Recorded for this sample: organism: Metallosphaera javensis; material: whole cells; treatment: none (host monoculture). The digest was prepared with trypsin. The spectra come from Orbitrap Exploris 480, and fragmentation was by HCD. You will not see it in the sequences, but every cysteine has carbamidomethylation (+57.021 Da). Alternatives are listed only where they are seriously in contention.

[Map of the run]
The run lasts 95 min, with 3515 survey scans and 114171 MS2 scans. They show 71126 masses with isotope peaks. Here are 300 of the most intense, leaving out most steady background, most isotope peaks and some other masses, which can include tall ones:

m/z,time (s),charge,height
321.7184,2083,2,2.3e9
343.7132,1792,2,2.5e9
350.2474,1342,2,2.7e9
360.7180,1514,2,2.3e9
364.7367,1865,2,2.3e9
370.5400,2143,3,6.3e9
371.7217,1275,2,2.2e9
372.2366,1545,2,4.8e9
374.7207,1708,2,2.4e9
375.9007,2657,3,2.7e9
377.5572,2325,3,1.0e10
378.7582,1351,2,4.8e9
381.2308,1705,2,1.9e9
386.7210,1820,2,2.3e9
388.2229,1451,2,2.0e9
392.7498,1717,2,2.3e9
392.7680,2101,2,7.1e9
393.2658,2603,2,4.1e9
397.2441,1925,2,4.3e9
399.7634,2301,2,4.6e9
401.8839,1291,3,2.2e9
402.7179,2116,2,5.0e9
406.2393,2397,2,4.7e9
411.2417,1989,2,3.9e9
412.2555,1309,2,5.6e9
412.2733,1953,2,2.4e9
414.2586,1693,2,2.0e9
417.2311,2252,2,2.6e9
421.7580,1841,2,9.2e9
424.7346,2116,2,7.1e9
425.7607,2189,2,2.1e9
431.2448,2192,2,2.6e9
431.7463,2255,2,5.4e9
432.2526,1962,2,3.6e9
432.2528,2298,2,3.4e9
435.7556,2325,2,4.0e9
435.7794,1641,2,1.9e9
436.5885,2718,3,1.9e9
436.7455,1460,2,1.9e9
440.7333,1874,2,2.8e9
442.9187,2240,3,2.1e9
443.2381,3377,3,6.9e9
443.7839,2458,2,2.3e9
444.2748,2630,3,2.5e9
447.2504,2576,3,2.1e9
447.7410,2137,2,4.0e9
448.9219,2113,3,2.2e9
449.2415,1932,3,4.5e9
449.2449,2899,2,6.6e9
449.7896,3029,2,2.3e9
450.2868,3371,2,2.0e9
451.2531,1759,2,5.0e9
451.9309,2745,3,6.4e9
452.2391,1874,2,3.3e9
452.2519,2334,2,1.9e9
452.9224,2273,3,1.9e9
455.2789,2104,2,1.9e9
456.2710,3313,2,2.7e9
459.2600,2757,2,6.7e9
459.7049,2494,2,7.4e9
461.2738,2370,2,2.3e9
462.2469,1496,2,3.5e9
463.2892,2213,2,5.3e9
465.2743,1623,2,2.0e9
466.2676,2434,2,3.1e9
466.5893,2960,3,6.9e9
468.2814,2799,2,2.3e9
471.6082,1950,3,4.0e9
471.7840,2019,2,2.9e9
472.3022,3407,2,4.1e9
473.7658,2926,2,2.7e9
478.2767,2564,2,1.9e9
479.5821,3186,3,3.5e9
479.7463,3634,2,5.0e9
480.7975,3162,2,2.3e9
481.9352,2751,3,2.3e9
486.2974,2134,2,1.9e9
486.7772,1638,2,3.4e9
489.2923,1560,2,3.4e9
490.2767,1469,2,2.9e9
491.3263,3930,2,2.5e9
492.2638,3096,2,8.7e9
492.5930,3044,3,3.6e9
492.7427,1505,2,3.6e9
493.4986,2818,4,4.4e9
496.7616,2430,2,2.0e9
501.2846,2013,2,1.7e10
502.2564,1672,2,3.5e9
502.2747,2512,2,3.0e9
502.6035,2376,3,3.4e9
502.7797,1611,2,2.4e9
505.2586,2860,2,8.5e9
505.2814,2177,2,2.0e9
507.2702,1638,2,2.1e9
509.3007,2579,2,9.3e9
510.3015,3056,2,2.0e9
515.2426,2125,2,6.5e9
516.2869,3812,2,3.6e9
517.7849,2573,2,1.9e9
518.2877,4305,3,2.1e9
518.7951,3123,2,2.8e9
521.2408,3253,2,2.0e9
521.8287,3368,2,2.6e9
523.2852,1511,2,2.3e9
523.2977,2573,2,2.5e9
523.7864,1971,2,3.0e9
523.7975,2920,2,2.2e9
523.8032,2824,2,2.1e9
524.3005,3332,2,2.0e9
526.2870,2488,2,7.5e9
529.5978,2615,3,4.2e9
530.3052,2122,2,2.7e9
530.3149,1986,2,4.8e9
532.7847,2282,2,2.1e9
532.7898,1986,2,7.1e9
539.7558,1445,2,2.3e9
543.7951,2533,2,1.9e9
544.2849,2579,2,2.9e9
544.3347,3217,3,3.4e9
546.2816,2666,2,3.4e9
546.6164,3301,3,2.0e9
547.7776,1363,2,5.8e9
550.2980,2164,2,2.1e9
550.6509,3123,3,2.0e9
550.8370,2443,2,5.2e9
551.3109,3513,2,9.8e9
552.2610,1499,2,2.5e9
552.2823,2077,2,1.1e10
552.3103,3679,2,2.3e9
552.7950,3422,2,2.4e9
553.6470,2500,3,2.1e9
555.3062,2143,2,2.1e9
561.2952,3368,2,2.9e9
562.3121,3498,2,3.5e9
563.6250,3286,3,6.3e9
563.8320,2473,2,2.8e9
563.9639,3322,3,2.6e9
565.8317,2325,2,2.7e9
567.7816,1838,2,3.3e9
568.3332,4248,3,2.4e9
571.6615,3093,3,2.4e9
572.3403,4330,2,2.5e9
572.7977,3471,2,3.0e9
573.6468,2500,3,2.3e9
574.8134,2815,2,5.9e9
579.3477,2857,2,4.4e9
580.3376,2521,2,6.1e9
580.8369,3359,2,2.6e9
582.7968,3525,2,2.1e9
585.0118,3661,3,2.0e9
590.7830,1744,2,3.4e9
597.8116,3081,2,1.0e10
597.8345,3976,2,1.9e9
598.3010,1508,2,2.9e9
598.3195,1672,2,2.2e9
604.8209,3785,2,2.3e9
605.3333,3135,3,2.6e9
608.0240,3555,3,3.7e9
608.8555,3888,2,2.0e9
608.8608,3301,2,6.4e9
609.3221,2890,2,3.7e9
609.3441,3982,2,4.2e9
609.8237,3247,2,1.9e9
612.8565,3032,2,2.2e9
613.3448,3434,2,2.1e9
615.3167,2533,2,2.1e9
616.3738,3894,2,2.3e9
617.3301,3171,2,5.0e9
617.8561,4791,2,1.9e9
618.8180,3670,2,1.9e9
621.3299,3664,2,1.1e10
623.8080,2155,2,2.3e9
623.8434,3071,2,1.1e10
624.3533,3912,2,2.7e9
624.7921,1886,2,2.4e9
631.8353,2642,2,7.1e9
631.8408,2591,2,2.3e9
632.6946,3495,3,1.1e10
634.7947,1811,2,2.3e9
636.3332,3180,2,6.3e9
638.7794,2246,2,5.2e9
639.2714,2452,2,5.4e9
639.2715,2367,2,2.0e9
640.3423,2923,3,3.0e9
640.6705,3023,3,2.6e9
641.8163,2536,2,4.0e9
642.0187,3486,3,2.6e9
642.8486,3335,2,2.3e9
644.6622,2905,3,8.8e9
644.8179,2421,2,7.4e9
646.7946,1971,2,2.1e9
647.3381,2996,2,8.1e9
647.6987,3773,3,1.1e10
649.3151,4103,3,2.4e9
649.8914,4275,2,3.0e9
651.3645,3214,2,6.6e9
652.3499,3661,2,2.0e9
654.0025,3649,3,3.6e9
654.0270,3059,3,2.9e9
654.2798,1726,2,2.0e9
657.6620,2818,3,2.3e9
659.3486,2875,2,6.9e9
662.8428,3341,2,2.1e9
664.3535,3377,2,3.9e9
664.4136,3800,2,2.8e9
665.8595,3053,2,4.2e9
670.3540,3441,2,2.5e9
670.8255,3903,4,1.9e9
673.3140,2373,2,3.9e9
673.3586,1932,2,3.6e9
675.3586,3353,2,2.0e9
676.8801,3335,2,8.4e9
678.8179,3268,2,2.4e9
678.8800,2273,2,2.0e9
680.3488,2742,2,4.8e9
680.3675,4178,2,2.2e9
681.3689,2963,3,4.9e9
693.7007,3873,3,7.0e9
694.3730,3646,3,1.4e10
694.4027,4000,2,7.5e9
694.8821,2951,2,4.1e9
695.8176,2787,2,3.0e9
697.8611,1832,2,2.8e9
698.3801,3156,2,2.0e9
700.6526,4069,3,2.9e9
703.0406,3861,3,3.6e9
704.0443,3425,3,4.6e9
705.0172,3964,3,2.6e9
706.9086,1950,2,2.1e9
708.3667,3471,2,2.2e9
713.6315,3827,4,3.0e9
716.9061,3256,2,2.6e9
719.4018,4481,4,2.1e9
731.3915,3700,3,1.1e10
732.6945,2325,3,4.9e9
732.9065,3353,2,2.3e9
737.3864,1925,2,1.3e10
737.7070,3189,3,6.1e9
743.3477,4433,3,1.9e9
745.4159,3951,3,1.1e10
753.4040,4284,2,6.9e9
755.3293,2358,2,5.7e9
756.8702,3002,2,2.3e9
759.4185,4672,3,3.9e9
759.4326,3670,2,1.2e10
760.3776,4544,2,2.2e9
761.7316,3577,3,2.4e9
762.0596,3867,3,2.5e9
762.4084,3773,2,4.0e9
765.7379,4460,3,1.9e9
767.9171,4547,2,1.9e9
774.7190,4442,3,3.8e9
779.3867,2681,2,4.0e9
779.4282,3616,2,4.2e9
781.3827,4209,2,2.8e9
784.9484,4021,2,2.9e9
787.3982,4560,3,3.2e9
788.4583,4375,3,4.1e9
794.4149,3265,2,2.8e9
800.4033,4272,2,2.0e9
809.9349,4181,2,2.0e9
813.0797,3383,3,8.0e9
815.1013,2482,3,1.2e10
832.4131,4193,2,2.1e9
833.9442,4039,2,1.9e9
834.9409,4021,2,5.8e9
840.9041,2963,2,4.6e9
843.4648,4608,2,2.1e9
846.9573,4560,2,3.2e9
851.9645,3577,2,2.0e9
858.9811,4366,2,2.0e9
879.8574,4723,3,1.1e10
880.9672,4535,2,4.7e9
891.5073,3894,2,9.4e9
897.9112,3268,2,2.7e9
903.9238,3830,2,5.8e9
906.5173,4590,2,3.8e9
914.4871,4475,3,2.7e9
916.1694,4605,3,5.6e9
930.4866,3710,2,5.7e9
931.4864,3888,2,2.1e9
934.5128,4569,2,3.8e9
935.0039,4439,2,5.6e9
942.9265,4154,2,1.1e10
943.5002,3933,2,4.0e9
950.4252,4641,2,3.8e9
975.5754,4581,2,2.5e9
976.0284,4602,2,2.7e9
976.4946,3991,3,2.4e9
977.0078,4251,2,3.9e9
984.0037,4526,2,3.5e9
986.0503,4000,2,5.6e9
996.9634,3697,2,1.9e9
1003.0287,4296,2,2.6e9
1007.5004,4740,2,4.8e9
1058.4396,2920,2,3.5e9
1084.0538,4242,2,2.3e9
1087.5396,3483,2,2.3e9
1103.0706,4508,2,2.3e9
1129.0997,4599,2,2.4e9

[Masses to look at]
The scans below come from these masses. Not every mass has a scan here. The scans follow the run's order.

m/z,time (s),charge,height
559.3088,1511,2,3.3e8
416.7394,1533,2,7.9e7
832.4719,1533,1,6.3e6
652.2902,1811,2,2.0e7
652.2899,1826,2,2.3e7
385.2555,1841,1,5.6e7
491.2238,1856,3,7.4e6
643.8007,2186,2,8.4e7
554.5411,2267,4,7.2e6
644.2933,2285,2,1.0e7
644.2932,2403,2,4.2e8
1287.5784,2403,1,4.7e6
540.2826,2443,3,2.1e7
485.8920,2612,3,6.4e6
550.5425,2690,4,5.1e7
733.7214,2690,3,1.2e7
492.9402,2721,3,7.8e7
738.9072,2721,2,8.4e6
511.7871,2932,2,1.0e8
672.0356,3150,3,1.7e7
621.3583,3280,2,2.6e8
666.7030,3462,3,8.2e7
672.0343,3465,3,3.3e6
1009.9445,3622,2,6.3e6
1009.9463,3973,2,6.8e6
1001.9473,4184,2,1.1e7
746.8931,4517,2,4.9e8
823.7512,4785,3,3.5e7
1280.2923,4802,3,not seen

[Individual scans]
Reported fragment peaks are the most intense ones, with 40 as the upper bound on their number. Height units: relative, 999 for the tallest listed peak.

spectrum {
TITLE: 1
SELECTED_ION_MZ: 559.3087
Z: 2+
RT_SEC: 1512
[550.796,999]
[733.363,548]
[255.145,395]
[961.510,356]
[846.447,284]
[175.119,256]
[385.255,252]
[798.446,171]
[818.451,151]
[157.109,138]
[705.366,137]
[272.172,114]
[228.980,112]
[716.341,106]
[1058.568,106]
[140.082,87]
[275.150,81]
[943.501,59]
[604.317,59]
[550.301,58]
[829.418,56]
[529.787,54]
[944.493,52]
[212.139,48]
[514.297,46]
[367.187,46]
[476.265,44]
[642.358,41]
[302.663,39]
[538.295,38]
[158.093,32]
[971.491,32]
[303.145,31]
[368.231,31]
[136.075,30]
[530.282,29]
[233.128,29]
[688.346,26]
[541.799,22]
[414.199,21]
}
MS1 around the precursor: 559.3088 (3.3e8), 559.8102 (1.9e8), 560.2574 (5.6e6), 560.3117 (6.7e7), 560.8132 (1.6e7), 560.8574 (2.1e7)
Best hit: RYGVQELPR (firm)
Marked peaks:
ion	m/z
precursor-NH3²⁺	550.796
b6	733.363
y2-NH3	255.145
y8	961.510
b7	846.447
y1	175.119
y3	385.255
y7	798.446
a7	818.451
y1-H2O	157.109
a6	705.366
y2	272.172
b6-NH3	716.341
b8	943.501
b5	604.317
precursor-H2O²⁺	550.301
b7-NH3	829.418
y8-NH3	944.493
y4	514.297
b6²⁺	367.187
b4	476.265
y5	642.358
b5²⁺	302.663
y1-NH3	158.093
b2-NH3	303.145
y3-NH3	368.231
immonium Y	136.075
internal-GVQE	414.199

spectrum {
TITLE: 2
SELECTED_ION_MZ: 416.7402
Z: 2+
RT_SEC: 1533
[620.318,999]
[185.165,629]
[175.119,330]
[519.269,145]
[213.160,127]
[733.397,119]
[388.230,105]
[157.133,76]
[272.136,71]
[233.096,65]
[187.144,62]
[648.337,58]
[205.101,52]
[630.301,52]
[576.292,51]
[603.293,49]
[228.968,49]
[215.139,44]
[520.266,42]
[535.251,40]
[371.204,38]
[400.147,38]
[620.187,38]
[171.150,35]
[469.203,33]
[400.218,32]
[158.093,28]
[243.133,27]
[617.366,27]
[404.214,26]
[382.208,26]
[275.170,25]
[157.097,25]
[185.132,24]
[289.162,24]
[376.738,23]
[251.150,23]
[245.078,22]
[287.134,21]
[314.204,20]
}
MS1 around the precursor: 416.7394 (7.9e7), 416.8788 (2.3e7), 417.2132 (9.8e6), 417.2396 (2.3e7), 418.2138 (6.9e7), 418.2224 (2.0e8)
Best hit: VITMVNR (firm)
Marked peaks:
ion	m/z
y5	620.318
a2	185.165
y1	175.119
y4	519.269
b2	213.160
y6	733.397
y3	388.230
y2-NH3	272.136
internal-TM	233.096
internal-IT-CO	187.144
internal-TM-CO	205.101
y5-NH3	603.293
internal-IT	215.139
y3-NH3	371.204
y1-NH3	158.093
y2	289.162
b3	314.204

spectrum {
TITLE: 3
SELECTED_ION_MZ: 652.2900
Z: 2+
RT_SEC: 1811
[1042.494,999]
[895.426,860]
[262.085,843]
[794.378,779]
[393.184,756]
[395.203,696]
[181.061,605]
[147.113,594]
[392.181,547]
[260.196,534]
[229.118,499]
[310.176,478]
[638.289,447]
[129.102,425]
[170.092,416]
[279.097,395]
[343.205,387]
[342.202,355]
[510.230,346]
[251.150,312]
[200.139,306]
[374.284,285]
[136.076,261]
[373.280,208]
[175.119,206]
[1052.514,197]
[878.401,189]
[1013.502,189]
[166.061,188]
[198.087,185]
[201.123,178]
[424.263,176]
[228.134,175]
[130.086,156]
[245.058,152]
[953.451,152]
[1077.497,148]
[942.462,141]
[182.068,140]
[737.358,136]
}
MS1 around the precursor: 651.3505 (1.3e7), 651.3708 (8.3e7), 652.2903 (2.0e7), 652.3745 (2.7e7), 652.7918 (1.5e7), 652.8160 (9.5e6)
Best hit: NM(ox)FTGVQN(deam)GYR (firm)
Marked peaks:
ion	m/z
y9	1042.494
y8	895.426
b2	262.085
y7	794.378
y3	395.203
y5	638.289
y4	510.230
immonium Y	136.076
y1	175.119
y8-NH3	878.401
b2-CH4SO	198.087
b2-NH3	245.058
y6	737.358

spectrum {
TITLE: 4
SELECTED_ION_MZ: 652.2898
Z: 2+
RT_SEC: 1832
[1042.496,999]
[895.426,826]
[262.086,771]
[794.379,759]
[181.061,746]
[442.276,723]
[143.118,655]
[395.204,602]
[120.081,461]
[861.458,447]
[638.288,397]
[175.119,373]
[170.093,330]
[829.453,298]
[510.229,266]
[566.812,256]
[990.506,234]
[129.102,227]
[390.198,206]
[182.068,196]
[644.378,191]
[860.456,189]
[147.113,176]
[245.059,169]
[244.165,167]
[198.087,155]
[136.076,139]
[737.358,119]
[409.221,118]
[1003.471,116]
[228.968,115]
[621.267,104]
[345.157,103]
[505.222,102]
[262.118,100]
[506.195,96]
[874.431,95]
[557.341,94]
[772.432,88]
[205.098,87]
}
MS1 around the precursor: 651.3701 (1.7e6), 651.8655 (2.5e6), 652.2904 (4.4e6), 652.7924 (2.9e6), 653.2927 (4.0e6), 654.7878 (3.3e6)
The same precursor as scan 3 and at about the same time. Recurring here: scan 3's y1, y3, y4, y5, y6, y7, y8 and y9.
Best hit: NM(ox)FTGVQN(deam)GYR (firm)
Marked peaks:
ion	m/z
y9	1042.496
y8	895.426
b2	262.086
y7	794.379
y3	395.204
immonium F	120.081
y5	638.288
y1	175.119
y4	510.229
b2-NH3	245.059
b2-CH4SO	198.087
immonium Y	136.076
y6	737.358
y5-NH3	621.267
b3-CH4SO	345.157

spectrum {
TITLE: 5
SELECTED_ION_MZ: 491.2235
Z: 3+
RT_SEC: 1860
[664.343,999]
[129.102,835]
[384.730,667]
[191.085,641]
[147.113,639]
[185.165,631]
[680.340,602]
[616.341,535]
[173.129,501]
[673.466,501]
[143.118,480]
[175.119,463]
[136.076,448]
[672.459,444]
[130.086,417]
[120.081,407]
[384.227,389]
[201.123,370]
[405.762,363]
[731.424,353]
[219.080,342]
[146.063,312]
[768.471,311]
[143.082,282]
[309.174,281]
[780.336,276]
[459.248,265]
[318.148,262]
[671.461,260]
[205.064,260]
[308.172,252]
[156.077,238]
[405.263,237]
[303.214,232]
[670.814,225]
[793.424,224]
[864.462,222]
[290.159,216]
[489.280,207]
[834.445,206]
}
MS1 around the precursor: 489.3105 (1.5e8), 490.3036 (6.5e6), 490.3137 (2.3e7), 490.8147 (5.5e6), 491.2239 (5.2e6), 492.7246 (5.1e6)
Best hit: MSMEEAITEM(ox)RK (firm)
Marked peaks:
ion	m/z
y1-H2O	129.102
a2	191.085
y1	147.113
y5	680.340
y5-CH4SO	616.341
y1-NH3	130.086
b2	219.080
y2	303.214
y11²⁺	670.814
y6	793.424
y7	864.462

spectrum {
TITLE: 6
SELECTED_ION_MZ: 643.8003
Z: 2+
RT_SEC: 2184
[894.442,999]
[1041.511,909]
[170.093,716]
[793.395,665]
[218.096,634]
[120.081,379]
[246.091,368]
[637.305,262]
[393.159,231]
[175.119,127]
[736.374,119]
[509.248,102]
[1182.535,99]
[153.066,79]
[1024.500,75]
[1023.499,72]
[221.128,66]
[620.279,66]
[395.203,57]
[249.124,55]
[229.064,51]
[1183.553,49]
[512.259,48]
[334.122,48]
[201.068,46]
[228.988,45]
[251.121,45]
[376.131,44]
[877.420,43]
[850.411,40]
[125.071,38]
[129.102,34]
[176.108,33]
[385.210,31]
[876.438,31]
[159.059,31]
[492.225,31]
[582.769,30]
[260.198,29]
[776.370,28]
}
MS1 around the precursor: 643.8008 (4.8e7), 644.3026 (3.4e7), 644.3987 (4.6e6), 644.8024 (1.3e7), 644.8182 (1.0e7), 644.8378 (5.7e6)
Best hit: NMFTGVQNGYR (firm)
Marked peaks:
ion	m/z
y8	894.442
y9	1041.511
y7	793.395
a2	218.096
immonium F	120.081
b2	246.091
y5	637.305
b3	393.159
y1	175.119
y6	736.374
y4	509.248
y9-H2O iso1	1024.500
y9-H2O	1023.499
internal-FT-CO	221.128
y5-NH3	620.279
y3	395.203
internal-FT	249.124
b2-NH3	229.064
y9-H2O²⁺	512.259
b3-NH3	376.131
y8-NH3	877.420
y8-H2O	876.438
y4-NH3	492.225
y7-NH3	776.370

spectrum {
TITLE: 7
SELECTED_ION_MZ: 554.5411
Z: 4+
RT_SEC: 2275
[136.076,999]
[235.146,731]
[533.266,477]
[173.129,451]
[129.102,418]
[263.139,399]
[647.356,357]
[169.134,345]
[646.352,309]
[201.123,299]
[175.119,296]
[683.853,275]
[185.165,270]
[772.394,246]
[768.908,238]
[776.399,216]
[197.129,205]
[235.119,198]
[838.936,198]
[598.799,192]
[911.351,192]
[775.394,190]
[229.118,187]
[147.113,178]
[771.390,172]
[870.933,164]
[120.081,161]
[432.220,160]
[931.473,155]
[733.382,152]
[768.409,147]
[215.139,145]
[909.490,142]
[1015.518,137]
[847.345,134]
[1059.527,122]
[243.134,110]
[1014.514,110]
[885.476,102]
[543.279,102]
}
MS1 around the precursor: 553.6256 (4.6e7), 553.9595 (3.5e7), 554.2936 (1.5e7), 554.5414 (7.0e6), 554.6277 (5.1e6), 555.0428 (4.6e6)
Best hit: VYVLGM(ox)AVGIHQYHQS(fo)QLK (fair)
Marked peaks:
ion	m/z
immonium Y	136.076
a2	235.146
y1-H2O	129.102
b2	263.139
y11²⁺	683.853
y13²⁺	768.908
y15-CH4SO²⁺	838.936
y9²⁺	598.799
y1	147.113
y15²⁺	870.933
y7	931.473
y12²⁺	733.382
y6	768.409
y8	1059.527

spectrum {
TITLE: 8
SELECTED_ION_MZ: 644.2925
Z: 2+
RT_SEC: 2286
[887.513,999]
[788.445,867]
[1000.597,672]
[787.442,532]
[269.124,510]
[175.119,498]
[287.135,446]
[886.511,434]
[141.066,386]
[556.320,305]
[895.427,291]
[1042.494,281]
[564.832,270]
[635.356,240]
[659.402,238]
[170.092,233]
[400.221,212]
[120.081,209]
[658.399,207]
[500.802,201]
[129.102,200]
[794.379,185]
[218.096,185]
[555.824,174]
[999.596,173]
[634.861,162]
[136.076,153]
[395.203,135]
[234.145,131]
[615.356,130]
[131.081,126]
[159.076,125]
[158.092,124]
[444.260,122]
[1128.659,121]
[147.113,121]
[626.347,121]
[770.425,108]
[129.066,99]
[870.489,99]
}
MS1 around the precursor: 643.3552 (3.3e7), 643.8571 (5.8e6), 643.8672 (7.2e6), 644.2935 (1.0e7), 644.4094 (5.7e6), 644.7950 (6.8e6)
Compared with scan 6, this peptide measures about 0.98 Da heavier. Shared peaks include scan 6's y1 and y3. Moved by the same mass: scan 6's y7 to 794.379, y8 to 895.427, y9 to 1042.494.
Best hit: NMFTGVQN(deam)GYR (good)
Marked peaks:
ion	m/z
y1	175.119
y8	895.427
y9	1042.494
immonium F	120.081
y7	794.379
a2	218.096
immonium Y	136.076
y3	395.203
y1-NH3	158.092

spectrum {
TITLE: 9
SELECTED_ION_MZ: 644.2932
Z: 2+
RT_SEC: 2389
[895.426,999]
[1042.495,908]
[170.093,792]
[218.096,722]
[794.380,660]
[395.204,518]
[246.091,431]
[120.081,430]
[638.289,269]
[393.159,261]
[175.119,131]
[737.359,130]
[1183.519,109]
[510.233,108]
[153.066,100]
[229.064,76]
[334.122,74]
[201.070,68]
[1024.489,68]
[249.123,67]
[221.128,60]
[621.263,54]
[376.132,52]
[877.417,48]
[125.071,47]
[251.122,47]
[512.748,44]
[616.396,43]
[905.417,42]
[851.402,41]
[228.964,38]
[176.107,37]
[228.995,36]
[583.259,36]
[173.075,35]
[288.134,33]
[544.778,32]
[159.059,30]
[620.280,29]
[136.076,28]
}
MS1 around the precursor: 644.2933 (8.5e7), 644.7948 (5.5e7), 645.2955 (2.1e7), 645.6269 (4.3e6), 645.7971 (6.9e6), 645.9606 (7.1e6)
Same precursor as scan 8, but 2 min later. Shared peaks include scan 8's y1, y3, y7, y8 and y9.
Best hit: NMFTGVQN(deam)GYR (firm)
Marked peaks:
ion	m/z
y8	895.426
y9	1042.495
a2	218.096
y7	794.380
y3	395.204
b2	246.091
immonium F	120.081
y5	638.289
b3	393.159
y1	175.119
y6	737.359
y4	510.233
b2-NH3	229.064
y9-H2O	1024.489
internal-FT	249.123
internal-FT-CO	221.128
y5-NH3	621.263
b3-NH3	376.132
y8-H2O	877.417
y9-H2O²⁺	512.748
immonium Y	136.076

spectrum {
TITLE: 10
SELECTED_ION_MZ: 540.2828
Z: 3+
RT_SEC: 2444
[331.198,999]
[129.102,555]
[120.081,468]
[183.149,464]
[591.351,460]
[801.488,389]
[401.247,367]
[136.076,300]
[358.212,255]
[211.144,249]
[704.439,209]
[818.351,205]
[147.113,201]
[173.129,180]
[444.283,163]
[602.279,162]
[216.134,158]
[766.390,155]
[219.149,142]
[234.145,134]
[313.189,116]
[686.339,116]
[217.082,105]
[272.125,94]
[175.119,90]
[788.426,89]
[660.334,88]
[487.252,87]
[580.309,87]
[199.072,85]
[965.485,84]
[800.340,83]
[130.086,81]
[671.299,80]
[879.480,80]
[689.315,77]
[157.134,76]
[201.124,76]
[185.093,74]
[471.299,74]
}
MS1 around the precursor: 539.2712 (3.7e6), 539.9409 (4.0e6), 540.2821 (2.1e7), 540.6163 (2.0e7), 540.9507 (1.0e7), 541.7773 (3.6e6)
Best hit: not identified

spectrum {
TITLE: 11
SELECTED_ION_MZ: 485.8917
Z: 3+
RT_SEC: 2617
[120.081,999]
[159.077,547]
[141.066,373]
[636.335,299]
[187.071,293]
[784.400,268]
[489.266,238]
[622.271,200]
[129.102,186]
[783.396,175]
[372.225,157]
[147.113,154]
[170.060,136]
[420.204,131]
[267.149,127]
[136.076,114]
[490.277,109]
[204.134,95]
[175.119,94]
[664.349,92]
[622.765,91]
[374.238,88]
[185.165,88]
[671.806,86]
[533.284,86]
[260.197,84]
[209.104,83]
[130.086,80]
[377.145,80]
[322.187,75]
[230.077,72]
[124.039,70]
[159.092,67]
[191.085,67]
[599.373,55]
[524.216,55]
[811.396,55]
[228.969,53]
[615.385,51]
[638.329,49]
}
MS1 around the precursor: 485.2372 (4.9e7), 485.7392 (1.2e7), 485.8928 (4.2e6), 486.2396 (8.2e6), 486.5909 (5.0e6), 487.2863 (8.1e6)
Best hit: MSMEEAITEMRK (good)
Marked peaks:
ion	m/z
y8²⁺	489.266
y1-H2O	129.102
y1	147.113
y5	664.349
y1-NH3	130.086
a2	191.085

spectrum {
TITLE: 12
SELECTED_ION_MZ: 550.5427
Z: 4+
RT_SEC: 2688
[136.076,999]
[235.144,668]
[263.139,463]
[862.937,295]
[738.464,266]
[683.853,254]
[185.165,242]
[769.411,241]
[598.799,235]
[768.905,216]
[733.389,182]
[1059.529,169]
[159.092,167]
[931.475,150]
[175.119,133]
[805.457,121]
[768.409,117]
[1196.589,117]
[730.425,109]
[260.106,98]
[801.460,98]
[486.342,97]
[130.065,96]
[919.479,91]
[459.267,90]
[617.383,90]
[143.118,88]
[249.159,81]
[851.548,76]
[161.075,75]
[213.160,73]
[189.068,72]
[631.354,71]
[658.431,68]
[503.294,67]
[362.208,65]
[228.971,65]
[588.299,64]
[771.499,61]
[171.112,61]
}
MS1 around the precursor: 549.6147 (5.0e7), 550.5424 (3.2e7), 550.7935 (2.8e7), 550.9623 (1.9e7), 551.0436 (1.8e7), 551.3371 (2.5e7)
Best hit: VYVLGMAVGIHQYHQS(fo)QLK (good)
Marked peaks:
ion	m/z
immonium Y	136.076
a2	235.144
b2	263.139
y15²⁺	862.937
y11²⁺	683.853
internal-VL-CO	185.165
y13²⁺ iso1	769.411
y9²⁺	598.799
y13²⁺	768.905
y12²⁺	733.389
y8	1059.529
y7	931.475
y6	768.409
y9	1196.589
internal-GMA	260.106
y16²⁺	919.479
internal-LG-CO	143.118
internal-GM-CO	161.075
internal-VL	213.160
internal-GM	189.068
b3	362.208
internal-LG	171.112

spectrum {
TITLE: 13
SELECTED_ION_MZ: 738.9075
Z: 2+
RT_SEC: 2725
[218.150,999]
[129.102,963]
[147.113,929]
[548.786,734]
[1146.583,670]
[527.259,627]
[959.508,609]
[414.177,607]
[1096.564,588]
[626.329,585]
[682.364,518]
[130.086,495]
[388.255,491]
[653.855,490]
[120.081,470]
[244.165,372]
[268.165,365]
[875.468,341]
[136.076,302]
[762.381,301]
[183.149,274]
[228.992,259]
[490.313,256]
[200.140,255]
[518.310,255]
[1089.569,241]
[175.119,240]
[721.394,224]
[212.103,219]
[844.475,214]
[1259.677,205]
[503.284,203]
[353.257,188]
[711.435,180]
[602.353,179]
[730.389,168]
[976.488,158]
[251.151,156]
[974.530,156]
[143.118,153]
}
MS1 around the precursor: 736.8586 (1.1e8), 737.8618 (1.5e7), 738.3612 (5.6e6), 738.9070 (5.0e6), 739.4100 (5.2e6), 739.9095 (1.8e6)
Best hit: LGPLHDEIVDGIAK (firm)
Marked peaks:
ion	m/z
y2	218.150
y1-H2O	129.102
y1	147.113
y10²⁺	548.786
b11	1146.583
y9	959.508
y10	1096.564
y13²⁺	682.364
y1-NH3	130.086
y4	388.255
y12²⁺	653.855
b3	268.165
b8	875.468
b7	762.381
a5	490.313
y2-H2O	200.140
b5	518.310
b10	1089.569
y8	844.475
b12	1259.677
y5	503.284
y6	602.353
precursor-NH3²⁺	730.389
internal-LH	251.151
b9	974.530
a2	143.118

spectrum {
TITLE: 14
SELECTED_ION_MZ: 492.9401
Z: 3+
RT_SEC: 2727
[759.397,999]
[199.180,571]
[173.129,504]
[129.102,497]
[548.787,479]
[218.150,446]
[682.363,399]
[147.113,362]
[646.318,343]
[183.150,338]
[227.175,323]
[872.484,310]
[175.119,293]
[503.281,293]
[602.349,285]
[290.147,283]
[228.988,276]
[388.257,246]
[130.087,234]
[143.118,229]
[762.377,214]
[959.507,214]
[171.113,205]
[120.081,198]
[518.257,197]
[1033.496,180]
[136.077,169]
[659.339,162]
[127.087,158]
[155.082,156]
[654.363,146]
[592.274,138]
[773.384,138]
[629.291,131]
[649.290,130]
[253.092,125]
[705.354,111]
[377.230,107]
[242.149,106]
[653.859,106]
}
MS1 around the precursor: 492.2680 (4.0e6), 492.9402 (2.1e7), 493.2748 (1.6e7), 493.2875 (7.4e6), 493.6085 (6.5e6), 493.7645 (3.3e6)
The same neutral mass as scan 13, in a different charge state and at about the same time. Recurring here: that scan's y2, y4, y5, y6, y9, y10²⁺, y12²⁺ and y13²⁺.
Best hit: LGPLHDEIVDGIAK (firm)
Marked peaks:
ion	m/z
y1-H2O	129.102
y10²⁺	548.787
y2	218.150
y13²⁺	682.363
y1	147.113
y5	503.281
y6	602.349
y4	388.257
y1-NH3	130.087
a2	143.118
b7	762.377
y9	959.507
b2	171.113
y12²⁺ iso1	654.363
internal-PLHDE	592.274
internal-PLHDEI	705.354
internal-GIA	242.149
y12²⁺	653.859

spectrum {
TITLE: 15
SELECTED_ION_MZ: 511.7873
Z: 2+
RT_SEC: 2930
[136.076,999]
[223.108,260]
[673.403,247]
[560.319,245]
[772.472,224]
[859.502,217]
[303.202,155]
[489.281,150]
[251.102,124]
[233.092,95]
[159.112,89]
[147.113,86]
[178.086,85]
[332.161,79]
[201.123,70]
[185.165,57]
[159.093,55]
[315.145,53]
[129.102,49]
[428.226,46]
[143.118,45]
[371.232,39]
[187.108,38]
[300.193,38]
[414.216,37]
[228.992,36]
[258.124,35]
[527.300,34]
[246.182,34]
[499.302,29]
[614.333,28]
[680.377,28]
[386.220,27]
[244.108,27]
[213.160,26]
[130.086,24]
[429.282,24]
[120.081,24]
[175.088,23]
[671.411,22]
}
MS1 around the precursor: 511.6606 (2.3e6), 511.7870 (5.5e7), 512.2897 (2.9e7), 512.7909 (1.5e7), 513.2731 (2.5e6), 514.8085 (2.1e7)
Best hit: YSVIAWGVK (firm)
Marked peaks:
ion	m/z
immonium Y	136.076
a2	223.108
y6	673.403
y5	560.319
y7	772.472
y8	859.502
y3	303.202
y4	489.281
b2	251.102
b2-H2O	233.092
internal-SV-CO	159.112
y1	147.113
b3-H2O	332.161
internal-VI-CO	185.165
immonium W	159.093
internal-AWG	315.145
y1-H2O	129.102
internal-IAWG	428.226
internal-SVIA	371.232
internal-SV	187.108
internal-SVI	300.193
internal-AWGV	414.216
internal-AW	258.124
y2	246.182
internal-WG	244.108
internal-VI	213.160
y1-NH3	130.086

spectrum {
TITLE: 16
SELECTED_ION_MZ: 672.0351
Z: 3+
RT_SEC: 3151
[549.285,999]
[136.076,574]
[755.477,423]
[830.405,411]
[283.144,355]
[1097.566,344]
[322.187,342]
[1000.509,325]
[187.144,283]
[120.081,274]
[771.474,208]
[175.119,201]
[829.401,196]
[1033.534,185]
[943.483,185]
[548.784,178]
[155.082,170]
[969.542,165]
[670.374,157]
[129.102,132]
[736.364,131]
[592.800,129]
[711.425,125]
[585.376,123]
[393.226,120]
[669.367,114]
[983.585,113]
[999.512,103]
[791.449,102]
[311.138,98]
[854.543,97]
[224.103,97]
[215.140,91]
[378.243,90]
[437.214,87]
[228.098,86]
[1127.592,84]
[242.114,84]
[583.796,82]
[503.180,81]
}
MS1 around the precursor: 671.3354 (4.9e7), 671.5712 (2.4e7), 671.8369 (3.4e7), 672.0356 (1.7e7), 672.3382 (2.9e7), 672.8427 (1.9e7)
Best hit: TLM(ox)APVDSTVEVPIIEKR (good)
Marked peaks:
ion	m/z
y6	755.477
a2	187.144
y1	175.119
y8	983.585
y14²⁺	791.449
y7	854.543
b2	215.140
y6²⁺	378.243
Likely co-fragmented peptide: ASSPGLCYIAFR (2+), giving y2 322.187, y3 393.226, y5 669.367, y6 829.401, y8 999.512

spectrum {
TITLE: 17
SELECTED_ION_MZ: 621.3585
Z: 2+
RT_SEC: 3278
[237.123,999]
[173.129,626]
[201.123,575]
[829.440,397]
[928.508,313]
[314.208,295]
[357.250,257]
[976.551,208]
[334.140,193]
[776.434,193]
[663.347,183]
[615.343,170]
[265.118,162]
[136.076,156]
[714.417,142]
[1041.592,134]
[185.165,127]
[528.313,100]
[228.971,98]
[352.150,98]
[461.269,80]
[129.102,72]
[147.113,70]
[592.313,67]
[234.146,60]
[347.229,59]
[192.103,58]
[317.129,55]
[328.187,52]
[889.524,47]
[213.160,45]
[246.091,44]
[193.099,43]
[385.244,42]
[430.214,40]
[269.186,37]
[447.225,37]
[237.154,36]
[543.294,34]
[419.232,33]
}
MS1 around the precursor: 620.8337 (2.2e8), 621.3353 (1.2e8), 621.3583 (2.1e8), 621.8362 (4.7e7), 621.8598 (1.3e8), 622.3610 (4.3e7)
Best hit: SLLVDVSGNPLK (firm)
Marked peaks:
ion	m/z
a2	173.129
b2	201.123
y8	829.440
y9	928.508
b3	314.208
y3	357.250
y6	615.343
y10	1041.592
internal-LV-CO	185.165
y1-H2O	129.102
y1	147.113
internal-LVD	328.187
internal-LV	213.160

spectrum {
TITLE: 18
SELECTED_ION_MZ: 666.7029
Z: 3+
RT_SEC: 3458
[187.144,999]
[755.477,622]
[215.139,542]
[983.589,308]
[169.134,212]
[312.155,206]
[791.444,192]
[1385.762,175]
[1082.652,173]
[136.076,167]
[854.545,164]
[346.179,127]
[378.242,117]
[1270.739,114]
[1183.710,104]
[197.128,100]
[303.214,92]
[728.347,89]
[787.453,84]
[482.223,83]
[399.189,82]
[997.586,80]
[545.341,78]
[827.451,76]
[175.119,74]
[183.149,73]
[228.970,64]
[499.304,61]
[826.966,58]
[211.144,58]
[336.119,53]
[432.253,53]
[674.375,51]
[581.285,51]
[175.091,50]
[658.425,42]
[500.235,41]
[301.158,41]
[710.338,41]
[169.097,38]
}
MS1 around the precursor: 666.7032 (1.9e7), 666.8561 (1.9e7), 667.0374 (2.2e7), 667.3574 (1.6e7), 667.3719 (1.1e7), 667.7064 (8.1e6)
Compared with scan 16, the neutral mass is about 16.00 Da lighter. Shared peaks include scan 16's b2, y1, y6, y6²⁺, y7, y8 and y14²⁺.
Best hit: TLMAPVDSTVEVPIIEKR (firm)
Marked peaks:
ion	m/z
a2	187.144
y6	755.477
b2	215.139
y8	983.589
internal-PVD	312.155
y14²⁺	791.444
y12	1385.762
y9	1082.652
y7	854.545
b3	346.179
y6²⁺	378.242
y11	1270.739
y10	1183.710
b2-H2O	197.128
y2	303.214
internal-PVDS	399.189
y4	545.341
y1	175.119
internal-PI-CO	183.149
y15²⁺	826.966
internal-PI	211.144
y3	432.253
y5	658.425
internal-PVDST	500.235
internal-AP	169.097

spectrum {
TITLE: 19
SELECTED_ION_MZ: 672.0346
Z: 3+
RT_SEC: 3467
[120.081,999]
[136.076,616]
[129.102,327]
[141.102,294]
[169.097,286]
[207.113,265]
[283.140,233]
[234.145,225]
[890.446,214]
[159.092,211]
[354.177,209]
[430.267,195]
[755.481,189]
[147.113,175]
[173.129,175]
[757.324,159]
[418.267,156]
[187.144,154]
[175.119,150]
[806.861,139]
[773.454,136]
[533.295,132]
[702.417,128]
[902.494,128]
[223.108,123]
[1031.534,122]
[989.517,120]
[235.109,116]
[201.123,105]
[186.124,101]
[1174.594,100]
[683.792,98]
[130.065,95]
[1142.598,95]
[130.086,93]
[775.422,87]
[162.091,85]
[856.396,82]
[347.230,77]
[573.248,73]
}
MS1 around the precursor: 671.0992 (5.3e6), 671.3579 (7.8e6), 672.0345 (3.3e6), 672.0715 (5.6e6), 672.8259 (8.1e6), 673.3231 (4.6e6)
Best hit: TLM(ox)APVDSTVEVPIIEKR (tentative); VDLVKPKGIDIDNEMISK (speculative)
More than one sequence is compatible with the scan.
Marked peaks, assuming the first:
ion	m/z
y6	755.481
a2	187.144
y1	175.119

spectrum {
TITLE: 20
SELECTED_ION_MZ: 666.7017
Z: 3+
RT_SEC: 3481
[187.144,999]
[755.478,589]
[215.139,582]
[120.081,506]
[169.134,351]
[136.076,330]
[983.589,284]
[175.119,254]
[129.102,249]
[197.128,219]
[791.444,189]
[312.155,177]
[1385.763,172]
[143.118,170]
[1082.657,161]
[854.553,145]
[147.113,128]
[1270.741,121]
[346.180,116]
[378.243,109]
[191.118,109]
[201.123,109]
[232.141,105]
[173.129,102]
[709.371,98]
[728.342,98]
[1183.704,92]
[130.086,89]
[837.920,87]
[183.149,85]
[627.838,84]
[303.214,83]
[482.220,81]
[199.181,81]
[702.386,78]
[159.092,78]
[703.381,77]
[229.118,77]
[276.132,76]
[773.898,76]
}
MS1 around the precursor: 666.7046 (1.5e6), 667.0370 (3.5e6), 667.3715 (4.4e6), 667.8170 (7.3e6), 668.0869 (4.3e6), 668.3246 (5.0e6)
The same precursor as scan 18 and at about the same time. Shared peaks include scan 18's y6²⁺, y7, y8, y9, y10, y11, y12 and y14²⁺.
Best hit: TLMAPVDSTVEVPIIEKR (firm)
Marked peaks:
ion	m/z
a2	187.144
y6	755.478
b2	215.139
y8	983.589
y1	175.119
b2-H2O	197.128
y14²⁺	791.444
internal-PVD	312.155
y12	1385.763
y9	1082.657
y7	854.553
y11	1270.741
b3	346.180
y6²⁺	378.243
internal-TV	201.123
internal-TV-CO	173.129
y10	1183.704
y2	303.214
internal-VE	229.118

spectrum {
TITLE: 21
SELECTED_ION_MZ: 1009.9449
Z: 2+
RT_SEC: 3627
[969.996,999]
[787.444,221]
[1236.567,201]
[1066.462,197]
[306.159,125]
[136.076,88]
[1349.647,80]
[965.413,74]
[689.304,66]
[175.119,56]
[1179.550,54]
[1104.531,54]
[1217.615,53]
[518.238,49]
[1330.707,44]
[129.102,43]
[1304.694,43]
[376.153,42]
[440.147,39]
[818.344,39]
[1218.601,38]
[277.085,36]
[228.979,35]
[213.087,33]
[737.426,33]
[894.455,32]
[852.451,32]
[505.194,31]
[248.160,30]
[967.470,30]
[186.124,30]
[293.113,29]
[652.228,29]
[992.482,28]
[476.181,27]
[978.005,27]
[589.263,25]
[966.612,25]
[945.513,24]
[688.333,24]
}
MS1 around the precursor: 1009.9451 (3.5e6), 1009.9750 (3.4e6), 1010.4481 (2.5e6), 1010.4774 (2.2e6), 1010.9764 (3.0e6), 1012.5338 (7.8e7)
Best hit: ETYEM(ox)LGITFEGNPDMR (firm)
Marked peaks:
ion	m/z
y11	1236.567
y9	1066.462
y2	306.159
immonium Y	136.076
y12	1349.647
y8	965.413
y6	689.304
y1	175.119
y10	1179.550
y4	518.238
b3-H2O	376.153
internal-YEM(ox)	440.147
y7	818.344
b2-H2O	213.087
b4-H2O	505.194
b5-H2O	652.228

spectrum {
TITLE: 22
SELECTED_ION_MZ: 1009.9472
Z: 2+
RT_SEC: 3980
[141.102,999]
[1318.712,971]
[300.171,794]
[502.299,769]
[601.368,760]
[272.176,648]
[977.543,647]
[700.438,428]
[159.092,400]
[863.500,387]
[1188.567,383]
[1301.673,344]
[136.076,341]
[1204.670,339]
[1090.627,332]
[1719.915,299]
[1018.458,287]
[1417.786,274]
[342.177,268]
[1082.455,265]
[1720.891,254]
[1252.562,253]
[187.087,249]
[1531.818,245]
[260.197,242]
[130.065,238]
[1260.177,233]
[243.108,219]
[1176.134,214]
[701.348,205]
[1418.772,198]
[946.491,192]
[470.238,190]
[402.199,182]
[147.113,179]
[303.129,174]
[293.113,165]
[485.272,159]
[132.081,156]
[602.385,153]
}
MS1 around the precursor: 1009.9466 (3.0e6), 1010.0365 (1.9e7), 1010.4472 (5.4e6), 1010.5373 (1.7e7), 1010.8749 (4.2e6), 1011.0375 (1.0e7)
Best hit: ETYEMLGITFEGNPDM(ox)R (tentative)
Marked peaks:
ion	m/z
y11-CH4SO	1188.567
immonium Y	136.076
y9-CH4SO	1018.458
y9	1082.455
y11	1252.562
y4-CH4SO	470.238
Likely co-fragmented peptide: LWSTNVNNLNYVVNQIK (2+), giving y1 147.113, y2 260.197, b2 300.171, y4 502.299, y5 601.368, y6 700.438, y7 863.500, y8 977.543, y9 1090.627, y10 1204.670, y11 1318.712, y12 1417.786, y13 1531.818

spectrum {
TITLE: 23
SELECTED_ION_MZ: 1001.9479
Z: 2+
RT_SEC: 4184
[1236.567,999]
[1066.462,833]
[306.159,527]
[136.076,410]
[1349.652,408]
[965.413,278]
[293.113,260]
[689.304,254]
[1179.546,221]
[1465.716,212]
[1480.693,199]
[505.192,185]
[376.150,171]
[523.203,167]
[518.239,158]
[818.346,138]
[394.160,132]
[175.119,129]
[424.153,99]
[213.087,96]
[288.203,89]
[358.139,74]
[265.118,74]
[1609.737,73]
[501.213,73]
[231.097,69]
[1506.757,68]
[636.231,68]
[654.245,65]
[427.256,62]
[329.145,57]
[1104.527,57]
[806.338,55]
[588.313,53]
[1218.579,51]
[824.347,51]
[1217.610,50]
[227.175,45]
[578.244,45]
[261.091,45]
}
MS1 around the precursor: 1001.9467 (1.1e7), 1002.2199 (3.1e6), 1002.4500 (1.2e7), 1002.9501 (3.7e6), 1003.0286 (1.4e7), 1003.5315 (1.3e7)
Relative to scan 21, this peptide measures about 15.99 Da lighter. Recurring here: that scan's y4, y6, y7, y8, y9, y10, y11 and y12.
Best hit: ETYEMLGITFEGNPDMR (firm)
Marked peaks:
ion	m/z
y11	1236.567
y9	1066.462
y2	306.159
immonium Y	136.076
y12	1349.652
y8	965.413
internal-YE	293.113
y6	689.304
y10	1179.546
y13	1480.693
b4-H2O	505.192
b3-H2O	376.150
b4	523.203
y4	518.239
y7	818.346
b3	394.160
y1	175.119
internal-YEM	424.153
b2-H2O	213.087
internal-TY	265.118
y14	1609.737
y4-NH3	501.213
b2	231.097
b5-H2O	636.231
b5	654.245
b7-H2O	806.338
b7	824.347
internal-EM	261.091

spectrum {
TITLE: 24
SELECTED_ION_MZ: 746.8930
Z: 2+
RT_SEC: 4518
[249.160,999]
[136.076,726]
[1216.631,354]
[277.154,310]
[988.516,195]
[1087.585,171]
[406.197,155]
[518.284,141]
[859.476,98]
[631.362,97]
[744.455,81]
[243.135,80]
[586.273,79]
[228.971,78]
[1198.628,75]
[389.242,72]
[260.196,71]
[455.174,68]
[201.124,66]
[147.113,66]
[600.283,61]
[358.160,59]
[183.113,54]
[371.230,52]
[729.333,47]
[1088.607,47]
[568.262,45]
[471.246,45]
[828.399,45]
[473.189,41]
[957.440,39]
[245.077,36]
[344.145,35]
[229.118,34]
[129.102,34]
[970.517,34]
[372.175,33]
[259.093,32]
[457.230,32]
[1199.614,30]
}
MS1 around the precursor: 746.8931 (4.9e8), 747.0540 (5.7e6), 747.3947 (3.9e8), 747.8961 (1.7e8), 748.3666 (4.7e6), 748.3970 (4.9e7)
Best hit: YIEVEDLIEELK (firm)
Marked peaks:
ion	m/z
a2	249.160
immonium Y	136.076
y10	1216.631
b2	277.154
y8	988.516
y9	1087.585
b3	406.197
y4	518.284
y7	859.476
y5	631.362
y6	744.455
internal-IE	243.135
y10-H2O	1198.628
y3	389.242
y2	260.196
internal-EV-CO	201.124
y1	147.113
internal-EVE	358.160
y3-H2O	371.230
internal-IEVE	471.246
internal-EVED	473.189
internal-ED	245.077
internal-VED	344.145
internal-EV	229.118
y1-H2O	129.102
y8-H2O	970.517
internal-IEE	372.175
internal-EE	259.093
internal-VEDL	457.230
y10-NH3	1199.614

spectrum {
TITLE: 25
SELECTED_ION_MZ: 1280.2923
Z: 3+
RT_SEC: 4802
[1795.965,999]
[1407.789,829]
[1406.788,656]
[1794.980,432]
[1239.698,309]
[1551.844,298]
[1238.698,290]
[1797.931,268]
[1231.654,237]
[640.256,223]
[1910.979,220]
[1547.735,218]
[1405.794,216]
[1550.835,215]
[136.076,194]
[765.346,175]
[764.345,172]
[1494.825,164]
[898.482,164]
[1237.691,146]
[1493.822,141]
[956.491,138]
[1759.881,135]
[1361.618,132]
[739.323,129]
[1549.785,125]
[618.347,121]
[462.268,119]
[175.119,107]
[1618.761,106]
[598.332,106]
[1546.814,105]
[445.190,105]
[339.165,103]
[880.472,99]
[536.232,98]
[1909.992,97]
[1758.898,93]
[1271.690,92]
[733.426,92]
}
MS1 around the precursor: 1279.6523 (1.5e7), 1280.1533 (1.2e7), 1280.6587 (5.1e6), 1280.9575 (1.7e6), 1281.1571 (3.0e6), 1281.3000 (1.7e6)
Best hit: RGGVLN(deam)GGMIMTIMDFTGGIVVASVNDGDDQVTQELK (tentative)
Marked peaks:
ion	m/z
b15	1547.735
b10	956.491
y12	1361.618
y5	618.347
y15	1618.761
b6	598.332

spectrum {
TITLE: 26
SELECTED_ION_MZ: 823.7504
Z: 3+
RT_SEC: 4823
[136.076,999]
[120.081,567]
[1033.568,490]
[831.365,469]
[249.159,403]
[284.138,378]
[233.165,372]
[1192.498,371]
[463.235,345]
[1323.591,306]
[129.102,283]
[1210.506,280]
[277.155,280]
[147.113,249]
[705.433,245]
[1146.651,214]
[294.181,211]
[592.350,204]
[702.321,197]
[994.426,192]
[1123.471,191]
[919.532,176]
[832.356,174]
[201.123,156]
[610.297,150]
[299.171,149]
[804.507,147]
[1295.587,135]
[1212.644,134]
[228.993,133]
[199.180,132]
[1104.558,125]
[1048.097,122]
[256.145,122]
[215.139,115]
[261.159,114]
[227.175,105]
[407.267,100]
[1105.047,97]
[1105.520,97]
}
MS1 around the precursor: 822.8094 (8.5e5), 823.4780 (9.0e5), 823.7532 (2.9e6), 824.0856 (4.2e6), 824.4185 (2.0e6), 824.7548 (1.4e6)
Best hit: MRDIGD(me)EYESLLNDVLNALFK (speculative); MRD(me)IGDEYESLLNDVLNALFK (speculative); MR(me)DIGDEYESLLNDVLNALFK (speculative)
Too few site-determining ions to place the modification firmly.
Marked peaks, assuming the first:
ion	m/z
immonium Y	136.076
immonium F	120.081
y9	1033.568
b7	831.365
internal-LF-CO	233.165
b10-H2O	1192.498
b11	1323.591
y1-H2O	129.102
b10	1210.506
y2-NH3	277.155
y1	147.113
y6	705.433
y10	1146.651
y2	294.181
y5	592.350
b6	702.321
b8	994.426
b9	1123.471
y8	919.532
internal-SL	201.123
internal-LNA	299.171
y7	804.507
a11	1295.587
internal-LL-CO	199.180
internal-LF	261.159
internal-LL	227.175
y3	407.267

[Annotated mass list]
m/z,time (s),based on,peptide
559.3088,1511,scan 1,RYGVQELPR
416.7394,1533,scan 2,VITMVNR
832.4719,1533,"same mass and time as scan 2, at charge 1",VITMVNR
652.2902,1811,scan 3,NM(ox)FTGVQN(deam)GYR
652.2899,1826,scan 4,NM(ox)FTGVQN(deam)GYR
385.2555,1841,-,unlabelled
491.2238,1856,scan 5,MSMEEAITEM(ox)RK
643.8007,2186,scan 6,NMFTGVQNGYR
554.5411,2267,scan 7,VYVLGM(ox)AVGIHQYHQS(fo)QLK (uncertain)
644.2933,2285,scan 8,NMFTGVQN(deam)GYR
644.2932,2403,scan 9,NMFTGVQN(deam)GYR
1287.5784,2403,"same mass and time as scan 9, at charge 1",NMFTGVQN(deam)GYR
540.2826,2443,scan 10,unlabelled
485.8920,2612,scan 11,MSMEEAITEMRK
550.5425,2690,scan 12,VYVLGMAVGIHQYHQS(fo)QLK
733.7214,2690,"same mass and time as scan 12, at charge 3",VYVLGMAVGIHQYHQS(fo)QLK
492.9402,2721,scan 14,LGPLHDEIVDGIAK
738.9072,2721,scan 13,LGPLHDEIVDGIAK
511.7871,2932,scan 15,YSVIAWGVK
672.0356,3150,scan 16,TLM(ox)APVDSTVEVPIIEKR
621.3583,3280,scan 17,SLLVDVSGNPLK
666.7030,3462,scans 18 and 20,TLMAPVDSTVEVPIIEKR
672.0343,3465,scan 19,TLM(ox)APVDSTVEVPIIEKR (uncertain)
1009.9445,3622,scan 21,ETYEM(ox)LGITFEGNPDMR
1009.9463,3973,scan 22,ETYEMLGITFEGNPDM(ox)R (uncertain)
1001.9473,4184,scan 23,ETYEMLGITFEGNPDMR
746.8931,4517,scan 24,YIEVEDLIEELK
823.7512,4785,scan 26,MRDIGD(me)EYESLLNDVLNALFK (site uncertain)
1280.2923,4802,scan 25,RGGVLN(deam)GGMIMTIMDFTGGIVVASVNDGDDQVTQELK (uncertain)